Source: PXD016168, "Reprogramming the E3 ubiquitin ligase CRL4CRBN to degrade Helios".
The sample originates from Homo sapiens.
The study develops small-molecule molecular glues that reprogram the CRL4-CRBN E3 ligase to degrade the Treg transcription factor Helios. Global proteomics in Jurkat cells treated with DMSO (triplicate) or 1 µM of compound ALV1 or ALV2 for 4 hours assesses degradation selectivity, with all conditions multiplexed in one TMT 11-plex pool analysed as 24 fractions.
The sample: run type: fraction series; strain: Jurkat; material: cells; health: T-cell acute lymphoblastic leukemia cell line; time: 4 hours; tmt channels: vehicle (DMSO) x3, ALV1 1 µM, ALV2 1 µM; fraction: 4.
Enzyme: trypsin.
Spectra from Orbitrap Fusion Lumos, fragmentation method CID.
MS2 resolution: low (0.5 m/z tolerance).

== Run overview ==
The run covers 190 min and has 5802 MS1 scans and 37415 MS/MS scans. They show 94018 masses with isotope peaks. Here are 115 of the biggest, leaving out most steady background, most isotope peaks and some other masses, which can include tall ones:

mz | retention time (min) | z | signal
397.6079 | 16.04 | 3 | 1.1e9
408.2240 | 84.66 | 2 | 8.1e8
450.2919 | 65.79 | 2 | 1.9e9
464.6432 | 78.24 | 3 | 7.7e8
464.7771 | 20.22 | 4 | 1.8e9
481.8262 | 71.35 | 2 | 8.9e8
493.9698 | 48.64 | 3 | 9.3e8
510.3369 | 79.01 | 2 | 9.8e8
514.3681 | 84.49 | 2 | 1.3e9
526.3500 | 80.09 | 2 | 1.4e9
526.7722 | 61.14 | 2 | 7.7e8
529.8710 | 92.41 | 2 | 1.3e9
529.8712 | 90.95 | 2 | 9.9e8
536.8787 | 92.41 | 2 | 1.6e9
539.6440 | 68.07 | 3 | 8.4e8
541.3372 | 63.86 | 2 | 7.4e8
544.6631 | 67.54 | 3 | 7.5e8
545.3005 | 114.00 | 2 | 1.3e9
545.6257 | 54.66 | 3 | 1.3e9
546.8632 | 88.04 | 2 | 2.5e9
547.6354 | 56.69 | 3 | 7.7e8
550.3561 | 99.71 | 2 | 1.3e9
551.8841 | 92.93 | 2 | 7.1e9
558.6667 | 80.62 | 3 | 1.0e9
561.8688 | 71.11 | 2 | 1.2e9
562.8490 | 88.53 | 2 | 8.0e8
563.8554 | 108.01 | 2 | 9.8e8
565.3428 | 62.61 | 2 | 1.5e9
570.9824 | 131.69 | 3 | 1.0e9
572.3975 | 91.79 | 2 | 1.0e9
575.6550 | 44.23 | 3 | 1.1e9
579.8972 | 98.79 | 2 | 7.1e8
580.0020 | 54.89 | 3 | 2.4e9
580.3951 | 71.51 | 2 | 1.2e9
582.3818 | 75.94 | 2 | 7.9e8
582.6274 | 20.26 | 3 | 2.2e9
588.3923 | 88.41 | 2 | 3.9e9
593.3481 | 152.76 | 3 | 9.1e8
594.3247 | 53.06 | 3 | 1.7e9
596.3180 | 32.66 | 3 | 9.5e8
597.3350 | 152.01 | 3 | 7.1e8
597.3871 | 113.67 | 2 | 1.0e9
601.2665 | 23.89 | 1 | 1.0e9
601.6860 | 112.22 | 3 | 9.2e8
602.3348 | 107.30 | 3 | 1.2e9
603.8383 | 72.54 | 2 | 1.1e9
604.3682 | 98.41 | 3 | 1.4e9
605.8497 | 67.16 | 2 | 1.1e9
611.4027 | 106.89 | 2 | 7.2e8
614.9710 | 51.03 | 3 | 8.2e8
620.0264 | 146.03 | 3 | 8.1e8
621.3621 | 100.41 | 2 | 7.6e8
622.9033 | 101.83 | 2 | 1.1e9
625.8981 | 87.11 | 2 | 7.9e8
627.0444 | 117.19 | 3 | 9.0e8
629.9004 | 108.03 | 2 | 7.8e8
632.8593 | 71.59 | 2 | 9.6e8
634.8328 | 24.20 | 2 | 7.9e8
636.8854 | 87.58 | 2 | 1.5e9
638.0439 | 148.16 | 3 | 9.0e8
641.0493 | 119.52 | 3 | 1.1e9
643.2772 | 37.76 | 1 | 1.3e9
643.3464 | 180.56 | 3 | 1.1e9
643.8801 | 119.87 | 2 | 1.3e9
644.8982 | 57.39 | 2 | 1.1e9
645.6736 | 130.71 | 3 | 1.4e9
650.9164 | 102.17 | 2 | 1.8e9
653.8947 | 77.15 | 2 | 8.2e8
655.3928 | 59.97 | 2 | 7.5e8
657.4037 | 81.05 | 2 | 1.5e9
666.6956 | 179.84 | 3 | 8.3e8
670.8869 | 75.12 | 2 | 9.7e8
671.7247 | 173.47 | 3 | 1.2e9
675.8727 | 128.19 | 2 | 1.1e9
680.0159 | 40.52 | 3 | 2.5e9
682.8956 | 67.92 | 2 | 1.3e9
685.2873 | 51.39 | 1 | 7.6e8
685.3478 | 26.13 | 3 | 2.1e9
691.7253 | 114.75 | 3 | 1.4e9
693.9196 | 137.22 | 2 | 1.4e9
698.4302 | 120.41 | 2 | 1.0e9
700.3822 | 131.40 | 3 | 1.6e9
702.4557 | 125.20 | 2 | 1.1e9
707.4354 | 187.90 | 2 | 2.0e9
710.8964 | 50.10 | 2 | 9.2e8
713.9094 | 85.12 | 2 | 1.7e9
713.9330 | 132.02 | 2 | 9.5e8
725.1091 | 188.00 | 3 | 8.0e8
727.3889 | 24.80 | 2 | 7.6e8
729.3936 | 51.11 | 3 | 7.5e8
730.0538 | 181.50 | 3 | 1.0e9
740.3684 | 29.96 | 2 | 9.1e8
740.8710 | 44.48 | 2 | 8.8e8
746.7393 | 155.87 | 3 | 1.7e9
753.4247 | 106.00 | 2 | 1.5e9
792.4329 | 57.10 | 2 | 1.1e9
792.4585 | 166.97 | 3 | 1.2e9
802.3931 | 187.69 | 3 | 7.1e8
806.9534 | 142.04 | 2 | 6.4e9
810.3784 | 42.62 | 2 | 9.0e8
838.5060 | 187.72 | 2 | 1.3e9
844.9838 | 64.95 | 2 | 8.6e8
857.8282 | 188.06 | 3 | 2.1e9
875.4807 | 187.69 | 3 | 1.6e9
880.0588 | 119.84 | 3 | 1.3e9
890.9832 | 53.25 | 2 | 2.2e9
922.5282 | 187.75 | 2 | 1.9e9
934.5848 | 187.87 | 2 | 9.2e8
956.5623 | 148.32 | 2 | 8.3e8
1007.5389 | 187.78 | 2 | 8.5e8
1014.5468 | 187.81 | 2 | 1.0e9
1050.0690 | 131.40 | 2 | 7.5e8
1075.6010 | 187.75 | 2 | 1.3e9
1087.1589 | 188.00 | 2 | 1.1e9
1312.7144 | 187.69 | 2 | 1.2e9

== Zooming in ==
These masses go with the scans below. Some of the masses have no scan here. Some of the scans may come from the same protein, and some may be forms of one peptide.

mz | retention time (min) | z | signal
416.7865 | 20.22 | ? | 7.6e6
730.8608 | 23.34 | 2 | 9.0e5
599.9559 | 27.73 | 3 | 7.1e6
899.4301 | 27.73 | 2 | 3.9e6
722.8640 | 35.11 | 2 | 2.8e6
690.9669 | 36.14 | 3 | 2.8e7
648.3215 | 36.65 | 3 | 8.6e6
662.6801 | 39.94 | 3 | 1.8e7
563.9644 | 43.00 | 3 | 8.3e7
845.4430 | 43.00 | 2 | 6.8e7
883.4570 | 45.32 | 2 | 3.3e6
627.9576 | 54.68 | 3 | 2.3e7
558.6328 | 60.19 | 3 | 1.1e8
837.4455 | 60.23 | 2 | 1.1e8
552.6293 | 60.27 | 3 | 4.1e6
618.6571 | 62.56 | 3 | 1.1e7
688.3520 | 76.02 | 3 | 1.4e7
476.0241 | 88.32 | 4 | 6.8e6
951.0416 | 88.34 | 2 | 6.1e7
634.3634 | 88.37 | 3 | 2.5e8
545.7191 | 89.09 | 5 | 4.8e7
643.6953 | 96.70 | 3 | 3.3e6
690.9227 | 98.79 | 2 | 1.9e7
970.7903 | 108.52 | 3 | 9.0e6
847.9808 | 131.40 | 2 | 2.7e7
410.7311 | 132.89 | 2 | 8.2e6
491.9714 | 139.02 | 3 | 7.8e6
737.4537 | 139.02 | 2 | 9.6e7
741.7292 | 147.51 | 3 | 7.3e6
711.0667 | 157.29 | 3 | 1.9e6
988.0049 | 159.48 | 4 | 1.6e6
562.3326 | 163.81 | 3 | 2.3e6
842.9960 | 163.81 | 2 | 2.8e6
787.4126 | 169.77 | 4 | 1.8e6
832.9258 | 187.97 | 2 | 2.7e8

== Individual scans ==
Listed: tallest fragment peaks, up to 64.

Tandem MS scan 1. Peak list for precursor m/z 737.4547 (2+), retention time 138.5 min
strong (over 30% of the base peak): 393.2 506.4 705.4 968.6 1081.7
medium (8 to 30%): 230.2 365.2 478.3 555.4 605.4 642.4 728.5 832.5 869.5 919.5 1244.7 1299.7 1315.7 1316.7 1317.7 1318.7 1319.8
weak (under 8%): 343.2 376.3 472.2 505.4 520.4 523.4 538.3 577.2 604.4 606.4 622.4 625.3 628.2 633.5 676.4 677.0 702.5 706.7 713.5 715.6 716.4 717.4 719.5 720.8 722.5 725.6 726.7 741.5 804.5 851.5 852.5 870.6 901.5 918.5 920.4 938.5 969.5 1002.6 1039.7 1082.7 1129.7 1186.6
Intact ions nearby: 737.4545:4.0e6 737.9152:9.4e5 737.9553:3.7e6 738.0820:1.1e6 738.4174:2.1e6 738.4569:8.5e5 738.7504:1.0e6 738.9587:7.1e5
Candidate sequences:
1. (+229.16)-YIVQVSPLGIR (secure)
From: Cleavage and polyadenylation specificity factor subunit 1 (CPSF1, Q10570)
Explained peaks:
mz,ion
555.4,y5
642.4,y6
741.5,y7
869.5,y8
968.6,y9
1081.7,y10
393.2,b1
506.4,b2
605.4,b3
832.5,b5
919.5,b6
1129.7,b8
1186.6,b9
1299.7,b10
538.3,y5-NH3
625.3,y6-NH3
851.5,y8-H2O
852.5,y8-NH3
716.4,b4-NH3
901.5,b6-H2O
365.2,a1
478.3,a2
705.4,a4
804.5,a5
728.5,precursor-H2O 2+
606.4,b3 isotope
717.4,b4-NH3 isotope
870.6,y8 isotope
920.4,b6 isotope
969.5,y9 isotope
1082.7,y10 isotope

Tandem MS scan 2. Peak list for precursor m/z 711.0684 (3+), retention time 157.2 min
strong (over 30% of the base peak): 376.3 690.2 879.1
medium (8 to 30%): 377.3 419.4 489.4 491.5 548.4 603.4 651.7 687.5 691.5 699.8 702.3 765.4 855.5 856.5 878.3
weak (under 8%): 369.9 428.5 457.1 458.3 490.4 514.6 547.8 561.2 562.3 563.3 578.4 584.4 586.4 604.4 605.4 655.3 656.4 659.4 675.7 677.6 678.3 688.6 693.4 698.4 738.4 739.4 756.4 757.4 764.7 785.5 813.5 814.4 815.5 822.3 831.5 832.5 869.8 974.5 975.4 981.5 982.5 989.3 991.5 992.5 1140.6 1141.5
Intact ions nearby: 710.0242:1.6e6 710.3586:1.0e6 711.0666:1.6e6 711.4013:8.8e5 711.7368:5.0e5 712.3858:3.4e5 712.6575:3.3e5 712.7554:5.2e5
Candidate sequences:
1. (+229.16)-APSVATVGS(+27.99)IC(+57.02)DLNLK(+229.16) (favoured)
From: Filamin-B (FLNB, O75369), if the peptide is right
Explained peaks:
mz,ion
376.3,y1
489.4,y2
603.4,y3
831.5,y5
991.5,y6
584.4,b4
655.3,b5
756.4,b6
855.5,b7
1140.6,b10
878.3,b15 2+
974.5,y6-NH3
699.8,b12-H2O 2+ or b12-NH3 2+
765.4,b13 2+ or y12-H2O 2+
377.3,y1 isotope
490.4,y2 isotope
604.4,y3 isotope
757.4,b6 isotope

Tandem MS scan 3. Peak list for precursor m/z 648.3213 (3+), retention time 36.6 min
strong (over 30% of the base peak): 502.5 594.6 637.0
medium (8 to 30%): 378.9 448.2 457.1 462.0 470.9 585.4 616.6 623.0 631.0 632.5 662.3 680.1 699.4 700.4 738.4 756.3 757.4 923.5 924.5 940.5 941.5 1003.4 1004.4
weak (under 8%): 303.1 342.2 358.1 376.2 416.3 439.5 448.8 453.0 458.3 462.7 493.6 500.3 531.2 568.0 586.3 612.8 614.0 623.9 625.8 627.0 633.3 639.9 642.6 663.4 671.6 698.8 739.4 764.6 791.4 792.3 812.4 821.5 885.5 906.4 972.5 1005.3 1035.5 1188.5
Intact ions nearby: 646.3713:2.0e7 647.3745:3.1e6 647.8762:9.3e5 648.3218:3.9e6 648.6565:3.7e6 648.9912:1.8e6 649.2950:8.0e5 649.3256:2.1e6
Candidate sequences:
1. (+229.16)-QVQNGPSPDEMDIQR (secure)
From: Ena/VASP-like protein (EVL, Q9UI08)
Explained peaks:
mz,ion
303.1,y2
416.3,y3
531.2,y4
662.3,y5
791.4,y6
906.4,y7
1003.4,y8
502.5,y8 2+
594.6,y10 2+
623.0,y11 2+
680.1,y12 2+
358.1,b1
457.1,b2
585.4,b3
699.4,b4
756.3,b5
378.9,b5 2+
940.5,b7
470.9,b7 2+
738.4,b5-H2O
923.5,b7-NH3
632.5,b10-H2O 2+
458.3,b2 isotope
586.3,b3 isotope
663.4,y5 isotope

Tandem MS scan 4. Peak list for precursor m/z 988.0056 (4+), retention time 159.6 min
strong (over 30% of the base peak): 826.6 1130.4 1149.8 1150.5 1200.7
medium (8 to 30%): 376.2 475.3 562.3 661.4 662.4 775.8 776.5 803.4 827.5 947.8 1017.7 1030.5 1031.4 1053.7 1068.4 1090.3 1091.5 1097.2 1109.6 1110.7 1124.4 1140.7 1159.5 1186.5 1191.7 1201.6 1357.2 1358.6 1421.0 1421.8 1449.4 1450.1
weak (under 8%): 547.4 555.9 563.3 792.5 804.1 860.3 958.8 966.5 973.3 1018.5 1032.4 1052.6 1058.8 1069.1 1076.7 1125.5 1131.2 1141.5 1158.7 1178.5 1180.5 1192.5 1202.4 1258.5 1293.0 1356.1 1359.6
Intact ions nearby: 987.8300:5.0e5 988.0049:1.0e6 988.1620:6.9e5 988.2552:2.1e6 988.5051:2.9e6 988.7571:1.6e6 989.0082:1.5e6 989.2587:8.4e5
Candidate sequences:
1. (+229.16)-GLVEPVNVVDN(+0.98)GDGTHTVTYTPSQEGPYMVSVK(+229.16) (favoured)
2. (+229.16)-GLVEPVN(+0.98)VVDNGDGTHTVTYTPSQEGPYMVSVK(+229.16) (outside chance)
The doubt is over which residue is modified.
From: Filamin-B (FLNB, O75369)
Explained peaks, taking the likeliest candidate:
mz,ion
376.2,y1
475.3,y2
562.3,y3
661.4,y4
792.5,y5
1052.6,y7
1109.6,y8
775.8,y12 2+
826.6,y13 2+
1017.7,b18 2+
1068.4,b19 2+
1149.8,b20 2+
1356.1,b24 2+
1421.0,b25 2+
1449.4,b26 2+
1140.7,b20-H2O 2+
563.3,y3 isotope
662.4,y4 isotope

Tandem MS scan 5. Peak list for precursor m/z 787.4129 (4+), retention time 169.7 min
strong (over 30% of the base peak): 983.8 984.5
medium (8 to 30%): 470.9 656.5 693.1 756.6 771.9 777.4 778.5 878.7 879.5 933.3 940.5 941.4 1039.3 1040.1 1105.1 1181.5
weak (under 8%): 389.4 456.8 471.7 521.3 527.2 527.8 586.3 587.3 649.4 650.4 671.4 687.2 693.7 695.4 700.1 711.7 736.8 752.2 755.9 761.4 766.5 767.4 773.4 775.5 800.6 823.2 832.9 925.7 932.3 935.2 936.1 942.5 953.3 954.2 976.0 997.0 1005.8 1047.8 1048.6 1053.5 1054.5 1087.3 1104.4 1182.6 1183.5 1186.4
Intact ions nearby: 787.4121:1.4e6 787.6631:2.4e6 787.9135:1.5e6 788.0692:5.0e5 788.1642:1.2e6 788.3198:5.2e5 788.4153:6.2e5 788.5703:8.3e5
Candidate sequences:
1. (+229.16)-YQQQYLQPLPLTHYELVTDAFGHR (probable)
From: RNA-binding protein 15 (RBM15, Q96T37)
Explained peaks:
mz,ion
773.4,y13 2+
878.7,y15 2+
935.2,y16 2+
983.8,y17 2+
521.3,b2
649.4,b3
777.4,b4
940.5,b5
470.9,b5 2+
1053.5,b6
1181.5,b7
778.5,b4 isotope
1182.6,b7 isotope

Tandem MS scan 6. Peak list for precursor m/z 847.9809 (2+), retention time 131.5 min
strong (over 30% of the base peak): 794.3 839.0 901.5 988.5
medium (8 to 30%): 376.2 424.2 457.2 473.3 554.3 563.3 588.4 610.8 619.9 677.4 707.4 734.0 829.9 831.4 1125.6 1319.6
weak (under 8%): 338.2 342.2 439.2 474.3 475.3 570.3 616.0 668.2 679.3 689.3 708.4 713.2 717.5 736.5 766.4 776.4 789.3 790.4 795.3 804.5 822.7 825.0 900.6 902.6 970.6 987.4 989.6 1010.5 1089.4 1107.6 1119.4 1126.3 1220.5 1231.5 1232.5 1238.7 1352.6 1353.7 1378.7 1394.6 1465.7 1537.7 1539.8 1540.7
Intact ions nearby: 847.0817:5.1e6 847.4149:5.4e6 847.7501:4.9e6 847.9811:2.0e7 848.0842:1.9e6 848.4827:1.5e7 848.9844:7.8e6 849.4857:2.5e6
Candidate sequences: none found

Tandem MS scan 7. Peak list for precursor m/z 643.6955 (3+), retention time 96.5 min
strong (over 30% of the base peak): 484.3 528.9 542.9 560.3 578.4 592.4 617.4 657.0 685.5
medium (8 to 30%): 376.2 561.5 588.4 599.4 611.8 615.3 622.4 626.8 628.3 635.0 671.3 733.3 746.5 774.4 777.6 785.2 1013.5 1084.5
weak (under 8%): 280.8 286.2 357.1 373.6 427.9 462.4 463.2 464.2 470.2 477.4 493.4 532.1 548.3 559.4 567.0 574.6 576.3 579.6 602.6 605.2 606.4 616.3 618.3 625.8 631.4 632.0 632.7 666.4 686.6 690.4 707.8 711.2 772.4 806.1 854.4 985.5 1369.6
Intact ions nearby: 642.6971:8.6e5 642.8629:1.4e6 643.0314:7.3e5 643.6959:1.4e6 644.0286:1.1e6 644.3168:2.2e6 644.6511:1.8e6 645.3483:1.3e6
Candidate sequences: no reliable match

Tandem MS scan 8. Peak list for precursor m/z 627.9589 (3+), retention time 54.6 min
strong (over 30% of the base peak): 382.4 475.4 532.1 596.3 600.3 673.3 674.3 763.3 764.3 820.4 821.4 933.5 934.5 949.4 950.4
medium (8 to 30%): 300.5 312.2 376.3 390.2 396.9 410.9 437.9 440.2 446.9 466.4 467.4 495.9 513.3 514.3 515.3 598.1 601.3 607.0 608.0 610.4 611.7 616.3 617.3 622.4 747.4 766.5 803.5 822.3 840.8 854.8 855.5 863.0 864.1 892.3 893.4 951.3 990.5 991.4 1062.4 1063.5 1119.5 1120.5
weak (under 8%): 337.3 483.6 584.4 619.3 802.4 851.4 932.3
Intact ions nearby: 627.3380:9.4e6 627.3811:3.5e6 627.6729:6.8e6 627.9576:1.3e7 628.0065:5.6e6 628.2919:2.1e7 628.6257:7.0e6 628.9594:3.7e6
Candidate sequences:
1. (+229.16)-C(+57.02)PEGFLGEYC(+57.02)QHR (secure)
From: Neurogenic locus notch homolog protein 2 (NOTCH2, Q04721) (or a close relative)
Explained peaks:
mz,ion
312.2,y2
440.2,y3
600.3,y4
763.3,y5
382.4,y5 2+
892.3,y6
446.9,y6 2+
949.4,y7
475.4,y7 2+
1062.4,y8
532.1,y8 2+
390.2,b1
616.3,b3
673.3,b4
337.3,b4 2+
820.4,b5
933.5,b6
467.4,b6 2+
990.5,b7
495.9,b7 2+
1119.5,b8
437.9,y6-H2O 2+
932.3,y7-NH3
802.4,b5-H2O
601.3,y4 isotope
674.3,b4 isotope

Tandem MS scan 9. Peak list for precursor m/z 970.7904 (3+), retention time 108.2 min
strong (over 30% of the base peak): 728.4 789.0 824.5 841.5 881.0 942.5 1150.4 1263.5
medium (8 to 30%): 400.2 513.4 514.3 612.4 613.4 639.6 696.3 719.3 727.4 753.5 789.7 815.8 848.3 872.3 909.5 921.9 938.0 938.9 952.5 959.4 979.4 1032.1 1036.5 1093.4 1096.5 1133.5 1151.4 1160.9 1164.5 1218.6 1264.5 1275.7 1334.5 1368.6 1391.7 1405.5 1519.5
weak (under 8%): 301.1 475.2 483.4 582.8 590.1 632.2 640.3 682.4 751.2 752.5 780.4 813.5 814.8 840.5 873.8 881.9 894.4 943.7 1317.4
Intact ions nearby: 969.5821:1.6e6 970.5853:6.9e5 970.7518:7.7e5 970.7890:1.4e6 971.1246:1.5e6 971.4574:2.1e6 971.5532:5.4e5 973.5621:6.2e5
Candidate sequences: none found

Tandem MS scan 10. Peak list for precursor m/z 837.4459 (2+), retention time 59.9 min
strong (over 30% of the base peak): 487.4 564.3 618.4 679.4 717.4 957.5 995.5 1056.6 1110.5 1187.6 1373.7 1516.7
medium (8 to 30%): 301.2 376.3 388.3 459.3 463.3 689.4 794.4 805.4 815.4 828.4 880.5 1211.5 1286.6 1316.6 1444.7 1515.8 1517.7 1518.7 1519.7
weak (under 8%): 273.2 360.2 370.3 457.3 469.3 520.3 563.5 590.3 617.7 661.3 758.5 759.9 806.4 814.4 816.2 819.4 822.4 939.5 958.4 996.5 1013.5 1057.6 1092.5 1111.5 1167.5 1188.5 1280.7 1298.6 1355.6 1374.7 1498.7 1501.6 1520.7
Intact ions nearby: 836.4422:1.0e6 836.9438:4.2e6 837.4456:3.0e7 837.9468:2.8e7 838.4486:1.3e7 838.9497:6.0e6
Candidate sequences:
1. (+229.16)-ASVMVYDDTSK(+229.16) (secure)
From: Ena/VASP-like protein (EVL, Q9UI08)
Explained peaks:
mz,ion
376.3,y1
463.3,y2
564.3,y3
679.4,y4
794.4,y5
957.5,y6
1056.6,y7
1187.6,y8
1286.6,y9
1373.7,y10
301.2,b1
388.3,b2
487.4,b3
618.4,b4
717.4,b5
880.5,b6
995.5,b7
1110.5,b8
1211.5,b9
1298.6,b10
661.3,y4-H2O
939.5,y6-H2O
1355.6,y10-H2O
370.3,b2-H2O
469.3,b3-H2O
1092.5,b8-H2O
1280.7,b10-H2O
273.2,a1
360.2,a2
459.3,a3
590.3,a4
689.4,a5
828.4,precursor-H2O 2+
958.4,y6 isotope
996.5,b7 isotope
1057.6,y7 isotope
1111.5,b8 isotope
1188.5,y8 isotope
1374.7,y10 isotope

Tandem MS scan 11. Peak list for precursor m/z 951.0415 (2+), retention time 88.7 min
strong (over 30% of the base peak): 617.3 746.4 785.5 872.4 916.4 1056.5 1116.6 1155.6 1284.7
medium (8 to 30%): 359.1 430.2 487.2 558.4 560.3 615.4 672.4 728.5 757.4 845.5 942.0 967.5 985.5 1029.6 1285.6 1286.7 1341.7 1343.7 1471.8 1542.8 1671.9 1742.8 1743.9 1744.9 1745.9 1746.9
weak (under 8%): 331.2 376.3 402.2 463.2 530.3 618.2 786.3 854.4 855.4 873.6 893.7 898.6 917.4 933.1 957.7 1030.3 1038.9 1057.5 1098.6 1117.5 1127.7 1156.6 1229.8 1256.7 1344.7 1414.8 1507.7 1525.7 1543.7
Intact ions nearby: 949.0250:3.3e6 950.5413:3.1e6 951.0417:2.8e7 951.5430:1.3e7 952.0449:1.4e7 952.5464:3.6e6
Candidate sequences:
1. (+229.16)-EAGAGGLSIAVEGPSK(+229.16) (secure)
From: Filamin-B (FLNB, O75369) (or a close relative)
Explained peaks:
mz,ion
376.3,y1
463.2,y2
560.3,y3
617.3,y4
746.4,y5
845.5,y6
916.4,y7
1029.6,y8
1116.6,y9
1229.8,y10
1286.7,y11
1343.7,y12
1414.8,y13
1471.8,y14
1542.8,y15
359.1,b1
430.2,b2
487.2,b3
558.4,b4
615.4,b5
672.4,b6
785.5,b7
872.4,b8
985.5,b9
1056.5,b10
1155.6,b11
1284.7,b12
1341.7,b13
1525.7,b15
728.5,y5-H2O
898.6,y7-H2O
1098.6,y9-H2O
854.4,b8-H2O
967.5,b9-H2O
1507.7,b15-H2O
331.2,a1
402.2,a2
530.3,a4
757.4,a7
1127.7,a11
1256.7,a12
942.0,precursor-H2O 2+
618.2,y4 isotope
786.3,b7 isotope
855.4,b8-H2O isotope
873.6,b8 isotope
917.4,y7 isotope
1057.5,b10 isotope
1117.5,y9 isotope
1156.6,b11 isotope
1285.6,b12 isotope
1344.7,y12 isotope
1543.7,y15 isotope

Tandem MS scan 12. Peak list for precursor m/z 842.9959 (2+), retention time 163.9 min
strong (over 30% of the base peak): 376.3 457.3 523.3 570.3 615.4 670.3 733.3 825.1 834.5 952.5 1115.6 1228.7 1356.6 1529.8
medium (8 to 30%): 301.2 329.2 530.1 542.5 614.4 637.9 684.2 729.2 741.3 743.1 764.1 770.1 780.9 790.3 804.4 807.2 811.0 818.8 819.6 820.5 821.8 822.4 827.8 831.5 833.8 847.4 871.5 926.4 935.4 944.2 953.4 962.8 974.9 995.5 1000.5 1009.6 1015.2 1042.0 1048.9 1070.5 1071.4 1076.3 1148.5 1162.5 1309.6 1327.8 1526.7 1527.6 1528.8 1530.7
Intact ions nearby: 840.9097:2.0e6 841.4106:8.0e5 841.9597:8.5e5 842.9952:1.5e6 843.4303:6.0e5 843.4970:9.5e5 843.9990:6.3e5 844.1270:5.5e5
Candidate sequences:
1. (+229.16)-VQIYNPAFFK(+229.16) (secure)
From: CMP-N-acetylneuraminate-beta-galactosamide-alpha-2,3-sialyltransferase 2 (ST3GAL2, Q16842)
Explained peaks:
mz,ion
376.3,y1
523.3,y2
670.3,y3
741.3,y4
952.5,y6
1115.6,y7
1228.7,y8
1356.6,y9
329.2,b1
457.3,b2
570.3,b3
733.3,b4
847.4,b5
1162.5,b8
1309.6,b9
301.2,a1
542.5,a3
833.8,precursor-H2O 2+
953.4,y6 isotope

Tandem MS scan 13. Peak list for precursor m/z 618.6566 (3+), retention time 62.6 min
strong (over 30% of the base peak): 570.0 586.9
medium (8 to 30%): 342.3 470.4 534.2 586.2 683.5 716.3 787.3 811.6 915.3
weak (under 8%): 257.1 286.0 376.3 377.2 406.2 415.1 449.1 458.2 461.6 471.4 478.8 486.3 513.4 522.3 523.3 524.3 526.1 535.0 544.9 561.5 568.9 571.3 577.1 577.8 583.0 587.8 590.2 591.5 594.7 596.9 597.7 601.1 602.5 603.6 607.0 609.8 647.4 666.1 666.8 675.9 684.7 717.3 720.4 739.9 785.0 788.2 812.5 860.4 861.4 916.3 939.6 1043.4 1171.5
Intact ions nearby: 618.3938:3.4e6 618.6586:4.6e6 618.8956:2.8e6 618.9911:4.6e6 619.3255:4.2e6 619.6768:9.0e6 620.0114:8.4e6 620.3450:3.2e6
Candidate sequences:
1. (+229.16)-IQVLQQQADDAEE(-18.01)R (favoured)
2. (+229.16)-IQVLQQQADDAE(-18.01)ER (outside chance)
The doubt is over which residue is modified.
From: Isoform 2 of Tropomyosin alpha-3 chain (TPM3, P06753-2) (or a close relative)
Explained peaks, taking the likeliest candidate:
mz,ion
415.1,y3
486.3,y4
601.1,y5
716.3,y6
787.3,y7
915.3,y8
458.2,y8 2+
1043.4,y9
522.3,y9 2+
1171.5,y10
586.2,y10 2+
683.5,b4
342.3,b4 2+
811.6,b5
939.6,b6
470.4,b6 2+
534.2,b7 2+
570.0,b8 2+
720.4,b11 2+
684.7,b4 isotope
717.3,y6 isotope
788.2,y7 isotope
812.5,b5 isotope
916.3,y8 isotope

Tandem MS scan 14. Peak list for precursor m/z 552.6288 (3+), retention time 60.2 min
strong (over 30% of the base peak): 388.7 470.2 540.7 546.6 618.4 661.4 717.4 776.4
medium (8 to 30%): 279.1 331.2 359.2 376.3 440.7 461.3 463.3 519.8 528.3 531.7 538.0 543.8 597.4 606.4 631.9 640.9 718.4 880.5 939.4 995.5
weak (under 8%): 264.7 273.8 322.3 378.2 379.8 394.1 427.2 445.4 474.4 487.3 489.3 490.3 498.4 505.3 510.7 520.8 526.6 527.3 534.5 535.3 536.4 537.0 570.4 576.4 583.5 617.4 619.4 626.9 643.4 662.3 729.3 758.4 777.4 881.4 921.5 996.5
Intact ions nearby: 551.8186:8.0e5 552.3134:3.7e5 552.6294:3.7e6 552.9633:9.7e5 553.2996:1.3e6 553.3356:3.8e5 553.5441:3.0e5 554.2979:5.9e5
Against scan 10, this peptide measures about 18.01 Da lighter. The peaks in common include that scan's b3, b4, b5, b6, b7, y1 and y2. Moved by the same mass: scan 10's y4 to 661.4, y5 to 776.4, y6 to 939.4.
Candidate sequences:
1. (+229.16)-ASVMVYDDT(-18.01)SK(+229.16) (favoured)
2. (+229.16)-ASVMVYDDTS(-18.01)K(+229.16) (outside chance)
The doubt is over which residue is modified.
From: Ena/VASP-like protein (EVL, Q9UI08)
Explained peaks, taking the likeliest candidate:
mz,ion
376.3,y1
463.3,y2
661.4,y4
331.2,y4 2+
776.4,y5
388.7,y5 2+
939.4,y6
470.2,y6 2+
519.8,y7 2+
487.3,b3
618.4,b4
717.4,b5
880.5,b6
440.7,b6 2+
995.5,b7
498.4,b7 2+
597.4,b9 2+
640.9,b10 2+
445.4,y2-H2O
528.3,y3-H2O
643.4,y4-H2O
758.4,y5-H2O
921.5,y6-H2O
461.3,y6-H2O 2+
489.3,b7-H2O 2+
631.9,b10-H2O 2+
359.2,b5 2+ or y1-NH3
546.6,precursor-H2O 3+
619.4,b4 isotope
662.3,y4 isotope
718.4,b5 isotope
777.4,y5 isotope
881.4,b6 isotope
996.5,b7 isotope

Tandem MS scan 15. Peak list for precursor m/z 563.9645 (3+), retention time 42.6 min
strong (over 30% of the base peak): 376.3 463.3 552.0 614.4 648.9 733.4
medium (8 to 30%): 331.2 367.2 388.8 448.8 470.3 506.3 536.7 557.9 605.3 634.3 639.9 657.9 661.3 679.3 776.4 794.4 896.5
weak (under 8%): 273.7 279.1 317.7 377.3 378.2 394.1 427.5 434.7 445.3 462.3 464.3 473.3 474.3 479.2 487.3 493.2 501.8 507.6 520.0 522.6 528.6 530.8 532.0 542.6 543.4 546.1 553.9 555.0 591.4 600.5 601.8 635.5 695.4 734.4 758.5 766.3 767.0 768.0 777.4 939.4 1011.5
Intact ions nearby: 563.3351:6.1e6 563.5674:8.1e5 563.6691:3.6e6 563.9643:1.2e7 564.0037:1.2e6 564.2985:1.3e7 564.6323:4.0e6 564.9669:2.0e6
Compared with scan 10, this peptide measures about 15.99 Da heavier. The peaks in common include scan 10's b3, y1, y2, y4 and y5. Moved by the same mass: that scan's b4 to 634.3, b5 to 733.4, b6 to 896.5, b7 to 1011.5.
Candidate sequences:
1. (+229.16)-ASVM(+15.99)VYDDTSK(+229.16) (secure)
From: Ena/VASP-like protein (EVL, Q9UI08)
Explained peaks:
mz,ion
376.3,y1
463.3,y2
679.3,y4
794.4,y5
479.2,y6 2+
695.4,y10 2+
487.3,b3
634.3,b4
733.4,b5
367.2,b5 2+
896.5,b6
448.8,b6 2+
1011.5,b7
506.3,b7 2+
614.4,b9 2+
657.9,b10 2+
445.3,y2-H2O
661.3,y4-H2O
776.4,y5-H2O
388.8,y5-H2O 2+
939.4,y6-H2O
605.3,b9-H2O 2+
648.9,b10-H2O 2+
557.9,precursor-H2O 3+
377.3,y1 isotope
464.3,y2 isotope
734.4,b5 isotope

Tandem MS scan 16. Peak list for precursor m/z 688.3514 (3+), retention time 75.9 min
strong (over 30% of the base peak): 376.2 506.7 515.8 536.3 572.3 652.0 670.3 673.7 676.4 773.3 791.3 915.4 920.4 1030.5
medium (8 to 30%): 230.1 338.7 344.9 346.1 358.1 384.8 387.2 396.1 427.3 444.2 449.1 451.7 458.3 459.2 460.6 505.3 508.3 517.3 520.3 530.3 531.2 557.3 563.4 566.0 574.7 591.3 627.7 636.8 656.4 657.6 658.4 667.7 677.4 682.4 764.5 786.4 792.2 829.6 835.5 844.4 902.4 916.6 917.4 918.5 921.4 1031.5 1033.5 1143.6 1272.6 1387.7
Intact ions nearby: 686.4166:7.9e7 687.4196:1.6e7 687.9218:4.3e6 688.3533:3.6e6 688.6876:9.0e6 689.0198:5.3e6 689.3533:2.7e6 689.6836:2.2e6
Candidate sequences:
1. (+229.16)-VDIQTEDLEDGT(-18.01)C(+57.02)K(+229.16) (probable)
From: Filamin-B (FLNB, O75369)
Explained peaks:
mz,ion
376.2,y1
536.3,y2
676.4,y4
338.7,y4 2+
791.3,y5
396.1,y5 2+
920.4,y6
1033.5,y7
517.3,y7 2+
574.7,y8 2+
444.2,b2
557.3,b3
786.4,b5
915.4,b6
1030.5,b7
515.8,b7 2+
1143.6,b8
572.3,b8 2+
1272.6,b9
636.8,b9 2+
1387.7,b10
764.5,b12 2+
844.4,b13 2+
658.4,y4-H2O
773.3,y5-H2O
902.4,y6-H2O
508.3,y7-H2O 2+
506.7,b7-H2O 2+
563.4,b8-H2O 2+
835.5,b13-H2O 2+
682.4,precursor-H2O 3+
677.4,y4 isotope
792.2,y5 isotope
916.6,b6 isotope
921.4,y6 isotope
1031.5,b7 isotope

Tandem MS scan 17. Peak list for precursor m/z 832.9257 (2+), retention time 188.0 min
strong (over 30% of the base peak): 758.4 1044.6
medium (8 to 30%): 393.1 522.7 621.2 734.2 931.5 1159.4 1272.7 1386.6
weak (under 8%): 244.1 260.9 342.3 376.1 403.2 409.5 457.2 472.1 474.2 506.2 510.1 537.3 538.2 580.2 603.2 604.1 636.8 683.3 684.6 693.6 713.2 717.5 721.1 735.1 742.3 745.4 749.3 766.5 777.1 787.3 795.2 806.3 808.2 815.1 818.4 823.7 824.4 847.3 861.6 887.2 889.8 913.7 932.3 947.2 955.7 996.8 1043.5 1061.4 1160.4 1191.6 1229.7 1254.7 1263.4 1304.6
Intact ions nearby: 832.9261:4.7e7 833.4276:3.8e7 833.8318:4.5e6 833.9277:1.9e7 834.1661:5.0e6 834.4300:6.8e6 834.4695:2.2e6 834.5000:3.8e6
Candidate sequences:
1. (+229.16)-MLDQTLLDLNEM (secure)
From: Isoform 2 of Tropomyosin alpha-3 chain (TPM3, P06753-2)
Explained peaks:
mz,ion
393.1,y3
506.2,y4
621.2,y5
734.2,y6
847.3,y7
1191.6,y10
1304.6,y11
474.2,b2
717.5,b4
818.4,b5
931.5,b6
1044.6,b7
1159.4,b8
1272.7,b9
1386.6,b10
376.1,y3-NH3
603.2,y5-H2O
604.1,y5-NH3
457.2,b2-NH3
1254.7,b9-H2O
735.1,y6 isotope
932.3,b6 isotope
1160.4,b8 isotope

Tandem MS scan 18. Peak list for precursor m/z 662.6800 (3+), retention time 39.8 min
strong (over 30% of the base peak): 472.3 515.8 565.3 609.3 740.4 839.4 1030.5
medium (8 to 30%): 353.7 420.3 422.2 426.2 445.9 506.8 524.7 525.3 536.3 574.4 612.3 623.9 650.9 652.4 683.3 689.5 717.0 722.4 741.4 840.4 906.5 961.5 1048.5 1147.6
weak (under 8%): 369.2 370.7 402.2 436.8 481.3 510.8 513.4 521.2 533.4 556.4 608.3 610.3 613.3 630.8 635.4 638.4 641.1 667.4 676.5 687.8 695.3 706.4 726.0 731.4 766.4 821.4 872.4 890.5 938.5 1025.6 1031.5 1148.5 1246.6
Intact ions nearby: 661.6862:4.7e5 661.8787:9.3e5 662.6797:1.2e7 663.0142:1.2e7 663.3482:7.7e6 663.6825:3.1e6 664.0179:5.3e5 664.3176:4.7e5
Candidate sequences:
1. (+229.16)-DTYPPSASVVGASVGGHR (secure)
From: RNA-binding protein 15 (RBM15, Q96T37)
Explained peaks:
mz,ion
369.2,y3
426.2,y4
525.3,y5
612.3,y6
683.3,y7
740.4,y8
370.7,y8 2+
839.4,y9
420.3,y9 2+
938.5,y10
1025.6,y11
513.4,y11 2+
641.1,y14 2+
689.5,y15 2+
609.3,b3
706.4,b4
353.7,b4 2+
890.5,b6
445.9,b6 2+
961.5,b7
1048.5,b8
524.7,b8 2+
1147.6,b9
574.4,b9 2+
1246.6,b10
623.9,b10 2+
652.4,b11 2+
687.8,b12 2+
731.4,b13 2+
906.5,b17 2+
872.4,b6-H2O
1030.5,b8-H2O
565.3,b9-H2O 2+
722.4,y8-H2O or b13-H2O 2+
610.3,b3 isotope
613.3,y6 isotope
741.4,y8 isotope
840.4,y9 isotope
1031.5,b8-H2O isotope
1148.5,b9 isotope

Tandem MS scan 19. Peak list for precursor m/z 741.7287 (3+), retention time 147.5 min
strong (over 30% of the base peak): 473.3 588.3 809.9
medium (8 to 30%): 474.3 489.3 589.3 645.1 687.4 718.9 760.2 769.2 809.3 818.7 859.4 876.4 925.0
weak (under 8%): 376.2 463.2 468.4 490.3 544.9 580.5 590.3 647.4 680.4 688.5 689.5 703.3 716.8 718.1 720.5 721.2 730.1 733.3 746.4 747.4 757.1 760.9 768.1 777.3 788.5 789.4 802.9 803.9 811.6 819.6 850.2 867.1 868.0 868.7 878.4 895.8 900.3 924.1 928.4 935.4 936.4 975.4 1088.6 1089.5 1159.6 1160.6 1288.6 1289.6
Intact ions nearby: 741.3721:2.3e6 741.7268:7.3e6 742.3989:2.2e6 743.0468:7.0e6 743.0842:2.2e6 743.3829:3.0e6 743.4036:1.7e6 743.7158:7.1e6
Candidate sequences:
1. (+229.16)-SGC(+57.02)IVNN(+0.98)LAEFTVDPK(+229.16) (uncertain)
2. (+229.16)-SGC(+57.02)IVN(+0.98)NLAEFTVDPK(+229.16) (uncertain)
The doubt is over which residue is modified.
From: Filamin-B (FLNB, O75369)
Explained peaks, taking the likeliest candidate:
mz,ion
376.2,y1
473.3,y2
588.3,y3
687.4,y4
788.5,y5
647.4,b4
746.4,b5
975.4,b7
1088.6,b8
544.9,b8 2+
1159.6,b9
580.5,b9 2+
1288.6,b10
645.1,b10 2+
769.2,b12 2+
818.7,b13 2+
876.4,b14 2+
760.2,b12-H2O 2+
809.3,b13-H2O 2+
474.3,y2 isotope
589.3,y3 isotope
688.5,y4 isotope
789.4,y5 isotope
1089.5,b8 isotope

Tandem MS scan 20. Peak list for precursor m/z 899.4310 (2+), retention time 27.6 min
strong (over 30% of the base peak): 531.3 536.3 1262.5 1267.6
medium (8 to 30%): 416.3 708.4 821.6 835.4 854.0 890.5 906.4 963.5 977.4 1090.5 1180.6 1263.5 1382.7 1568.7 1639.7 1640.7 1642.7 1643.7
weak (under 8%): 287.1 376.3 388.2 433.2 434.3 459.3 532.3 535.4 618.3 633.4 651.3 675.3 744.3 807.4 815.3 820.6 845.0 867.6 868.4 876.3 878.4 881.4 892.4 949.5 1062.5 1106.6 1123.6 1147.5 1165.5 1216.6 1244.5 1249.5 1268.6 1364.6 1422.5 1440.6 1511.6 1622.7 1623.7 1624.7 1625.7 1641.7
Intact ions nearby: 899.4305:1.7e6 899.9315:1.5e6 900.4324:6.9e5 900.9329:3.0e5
Candidate sequences:
1. (+229.16)-GEDSGC(+57.02)AALGDC(+57.02)K(+229.16) (secure)
From: Ras-responsive element-binding protein 1 (RREB1, Q92766)
Explained peaks:
mz,ion
376.3,y1
536.3,y2
651.3,y3
708.4,y4
821.6,y5
892.4,y6
963.5,y7
1123.6,y8
1180.6,y9
1267.6,y10
1382.7,y11
1511.6,y12
287.1,b1
416.3,b2
531.3,b3
618.3,b4
675.3,b5
835.4,b6
906.4,b7
977.4,b8
1090.5,b9
1147.5,b10
1262.5,b11
1422.5,b12
633.4,y3-H2O
1249.5,y10-H2O
1364.6,y11-H2O
1244.5,b11-H2O
388.2,a2
807.4,a6
878.4,a7
949.5,a8
1062.5,a9
890.5,precursor-H2O 2+
532.3,b3 isotope
1263.5,b11 isotope
1268.6,y10 isotope

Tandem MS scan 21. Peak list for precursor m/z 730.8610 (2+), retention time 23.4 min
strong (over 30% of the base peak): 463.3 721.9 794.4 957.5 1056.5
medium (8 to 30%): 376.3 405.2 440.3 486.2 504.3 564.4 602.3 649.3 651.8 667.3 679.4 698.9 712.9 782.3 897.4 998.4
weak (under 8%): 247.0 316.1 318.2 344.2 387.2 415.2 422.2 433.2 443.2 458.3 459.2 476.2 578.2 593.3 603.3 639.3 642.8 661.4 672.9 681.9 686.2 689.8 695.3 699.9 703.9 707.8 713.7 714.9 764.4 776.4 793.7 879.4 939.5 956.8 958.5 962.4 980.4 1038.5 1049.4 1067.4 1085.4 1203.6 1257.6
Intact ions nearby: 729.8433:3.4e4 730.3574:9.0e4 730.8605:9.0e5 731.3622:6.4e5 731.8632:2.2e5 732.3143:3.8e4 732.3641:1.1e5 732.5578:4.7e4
Compared with scan 15, this peptide measures about 229.16 Da lighter. The peaks in common include that scan's y1, y2, y4, y5 and y10 2+. Moved by the same mass: scan 15's b4 to 405.2, b5 to 504.3, b6 to 667.3, b7 to 782.3.
Candidate sequences:
1. ASVM(+15.99)VYDDTSK(+229.16) (secure)
From: Ena/VASP-like protein (EVL, Q9UI08)
Explained peaks:
mz,ion
376.3,y1
463.3,y2
564.4,y3
679.4,y4
794.4,y5
957.5,y6
1056.5,y7
1203.6,y8
602.3,y8 2+
651.8,y9 2+
695.3,y10 2+
405.2,b4
504.3,b5
667.3,b6
782.3,b7
897.4,b8
998.4,b9
1085.4,b10
661.4,y4-H2O
776.4,y5-H2O
939.5,y6-H2O
1038.5,y7-H2O
387.2,b4-H2O
486.2,b5-H2O
649.3,b6-H2O
764.4,b7-H2O
879.4,b8-H2O
980.4,b9-H2O
1067.4,b10-H2O
476.2,a5
639.3,a6
721.9,precursor-H2O 2+
958.5,y6 isotope

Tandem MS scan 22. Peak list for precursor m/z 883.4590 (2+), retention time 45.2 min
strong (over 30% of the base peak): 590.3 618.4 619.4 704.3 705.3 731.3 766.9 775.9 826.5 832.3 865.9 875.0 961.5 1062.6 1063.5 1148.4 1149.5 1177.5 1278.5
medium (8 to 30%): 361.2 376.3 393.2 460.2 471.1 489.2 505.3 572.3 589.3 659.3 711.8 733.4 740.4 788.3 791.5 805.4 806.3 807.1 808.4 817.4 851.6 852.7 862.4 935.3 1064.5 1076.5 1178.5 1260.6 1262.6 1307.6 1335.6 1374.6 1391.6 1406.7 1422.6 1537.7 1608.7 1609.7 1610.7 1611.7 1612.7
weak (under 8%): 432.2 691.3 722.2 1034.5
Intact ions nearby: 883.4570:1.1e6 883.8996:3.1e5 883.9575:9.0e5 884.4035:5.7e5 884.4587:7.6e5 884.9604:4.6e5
Candidate sequences:
1. (+229.16)-MVEDGQSGDLEK(+229.16) (secure)
From: Ras-responsive element-binding protein 1 (RREB1, Q92766)
Explained peaks:
mz,ion
376.3,y1
505.3,y2
618.4,y3
733.4,y4
1062.6,y8
1177.5,y9
361.2,b1
460.2,b2
589.3,b3
704.3,b4
1148.4,b9
572.3,b3-NH3
432.2,a2
619.4,y3 isotope
1178.5,y9 isotope

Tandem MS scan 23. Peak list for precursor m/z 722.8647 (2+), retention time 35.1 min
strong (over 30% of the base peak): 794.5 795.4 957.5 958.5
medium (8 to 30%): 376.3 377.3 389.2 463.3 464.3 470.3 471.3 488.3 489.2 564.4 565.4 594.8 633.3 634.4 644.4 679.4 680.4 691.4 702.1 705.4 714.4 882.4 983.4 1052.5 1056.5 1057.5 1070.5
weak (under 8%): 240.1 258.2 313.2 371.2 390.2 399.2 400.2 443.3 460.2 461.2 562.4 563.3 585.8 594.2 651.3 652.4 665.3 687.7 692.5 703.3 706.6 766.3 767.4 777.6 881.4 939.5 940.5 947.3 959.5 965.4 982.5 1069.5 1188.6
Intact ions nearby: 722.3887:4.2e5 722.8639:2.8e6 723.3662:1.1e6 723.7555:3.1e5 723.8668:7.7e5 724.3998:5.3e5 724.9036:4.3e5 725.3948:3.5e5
Compared with scan 10, this peptide measures about 229.16 Da lighter. Shared peaks include scan 10's y1, y2, y3, y4, y5, y6 and y7. Shifted by that mass: that scan's b3 to 258.2, b4 to 389.2, b5 to 488.3, b6 to 651.3, b7 to 766.3.
Candidate sequences:
1. ASVMVYDDTSK(+229.16) (secure)
From: Ena/VASP-like protein (EVL, Q9UI08)
Explained peaks:
mz,ion
376.3,y1
463.3,y2
564.4,y3
679.4,y4
794.5,y5
957.5,y6
1056.5,y7
594.2,y8 2+
258.2,b3
389.2,b4
488.3,b5
651.3,b6
766.3,b7
881.4,b8
982.5,b9
1069.5,b10
939.5,y6-H2O
940.5,y6-NH3
240.1,b3-H2O
371.2,b4-H2O
470.3,b5-H2O
633.3,b6-H2O
377.3,y1 isotope
464.3,y2 isotope

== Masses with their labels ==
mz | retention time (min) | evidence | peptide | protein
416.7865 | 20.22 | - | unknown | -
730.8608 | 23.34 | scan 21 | ASVM(+15.99)VYDDTSK(+229.16) | EVL
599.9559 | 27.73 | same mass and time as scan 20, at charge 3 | (+229.16)-GEDSGC(+57.02)AALGDC(+57.02)K(+229.16) | RREB1
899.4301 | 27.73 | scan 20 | (+229.16)-GEDSGC(+57.02)AALGDC(+57.02)K(+229.16) | RREB1
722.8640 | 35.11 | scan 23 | ASVMVYDDTSK(+229.16) | EVL
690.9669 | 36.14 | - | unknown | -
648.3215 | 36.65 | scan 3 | (+229.16)-QVQNGPSPDEMDIQR | EVL
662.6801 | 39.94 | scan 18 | (+229.16)-DTYPPSASVVGASVGGHR | RBM15
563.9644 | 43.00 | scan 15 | (+229.16)-ASVM(+15.99)VYDDTSK(+229.16) | EVL
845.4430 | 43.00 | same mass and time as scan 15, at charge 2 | (+229.16)-ASVM(+15.99)VYDDTSK(+229.16) | EVL
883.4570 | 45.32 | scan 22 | (+229.16)-MVEDGQSGDLEK(+229.16) | RREB1
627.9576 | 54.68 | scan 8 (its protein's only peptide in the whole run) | (+229.16)-C(+57.02)PEGFLGEYC(+57.02)QHR | NOTCH2 (or a close relative) (rests on one peptide)
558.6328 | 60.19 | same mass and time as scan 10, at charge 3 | (+229.16)-ASVMVYDDTSK(+229.16) | EVL
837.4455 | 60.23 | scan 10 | (+229.16)-ASVMVYDDTSK(+229.16) | EVL
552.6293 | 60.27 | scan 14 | (+229.16)-ASVMVYDDT(-18.01)SK(+229.16) (site uncertain) | EVL
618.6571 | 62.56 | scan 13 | (+229.16)-IQVLQQQADDAEE(-18.01)R (site uncertain) | TPM3 (or a close relative)
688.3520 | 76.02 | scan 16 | (+229.16)-VDIQTEDLEDGT(-18.01)C(+57.02)K(+229.16) | FLNB
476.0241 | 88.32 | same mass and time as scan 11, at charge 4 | (+229.16)-EAGAGGLSIAVEGPSK(+229.16) | FLNB (or a close relative)
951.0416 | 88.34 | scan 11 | (+229.16)-EAGAGGLSIAVEGPSK(+229.16) | FLNB (or a close relative)
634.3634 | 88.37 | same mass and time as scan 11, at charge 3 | (+229.16)-EAGAGGLSIAVEGPSK(+229.16) | FLNB (or a close relative)
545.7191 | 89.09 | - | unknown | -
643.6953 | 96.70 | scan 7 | unknown | -
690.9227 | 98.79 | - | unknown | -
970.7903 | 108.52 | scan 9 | unknown | -
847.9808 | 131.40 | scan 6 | unknown | -
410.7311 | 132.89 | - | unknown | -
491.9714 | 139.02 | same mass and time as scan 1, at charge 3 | (+229.16)-YIVQVSPLGIR | CPSF1
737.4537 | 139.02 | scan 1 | (+229.16)-YIVQVSPLGIR | CPSF1
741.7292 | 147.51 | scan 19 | (+229.16)-SGC(+57.02)IVNN(+0.98)LAEFTVDPK(+229.16) (site uncertain) | FLNB
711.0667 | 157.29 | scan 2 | (+229.16)-APSVATVGS(+27.99)IC(+57.02)DLNLK(+229.16) (uncertain) | FLNB, if the peptide is right
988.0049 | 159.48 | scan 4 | (+229.16)-GLVEPVNVVDN(+0.98)GDGTHTVTYTPSQEGPYMVSVK(+229.16) (site uncertain) | FLNB
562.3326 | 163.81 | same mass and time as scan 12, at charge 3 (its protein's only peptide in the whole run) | (+229.16)-VQIYNPAFFK(+229.16) | ST3GAL2 (rests on one peptide)
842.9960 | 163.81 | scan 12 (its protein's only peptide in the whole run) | (+229.16)-VQIYNPAFFK(+229.16) | ST3GAL2 (rests on one peptide)
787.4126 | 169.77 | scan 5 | (+229.16)-YQQQYLQPLPLTHYELVTDAFGHR | RBM15
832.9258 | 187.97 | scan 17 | (+229.16)-MLDQTLLDLNEM | TPM3

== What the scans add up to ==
- Scans 3, 10, 14, 15, 21 and 23: 2 peptides of Ena/VASP-like protein (EVL, Q9UI08). These scans cover residues 11-21 and 124-138 of its 416 residues.
- Scans 4, 11, 16 and 19: 4 peptides of Filamin-B (FLNB, O75369). These scans cover residues 658-673, 1464-1496, 2045-2058 and 2220-2235 of its 2602 residues. 1 of the peptides could also come from a close relative. Scan 2 may belong here too.
- Scans 5 and 18: 2 peptides of RNA-binding protein 15 (RBM15, Q96T37). These scans cover residues 264-281 and 533-556 of its 977 residues.
- Scans 13 and 17: 2 peptides of Isoform 2 of Tropomyosin alpha-3 chain (TPM3, P06753-2). These scans cover residues 14-27 and 237-248 of its 248 residues. 1 of the peptides could also come from a close relative.
- Scans 20 and 22: 2 peptides of Ras-responsive element-binding protein 1 (RREB1, Q92766). These scans cover residues 191-202 and 845-857 of its 1687 residues.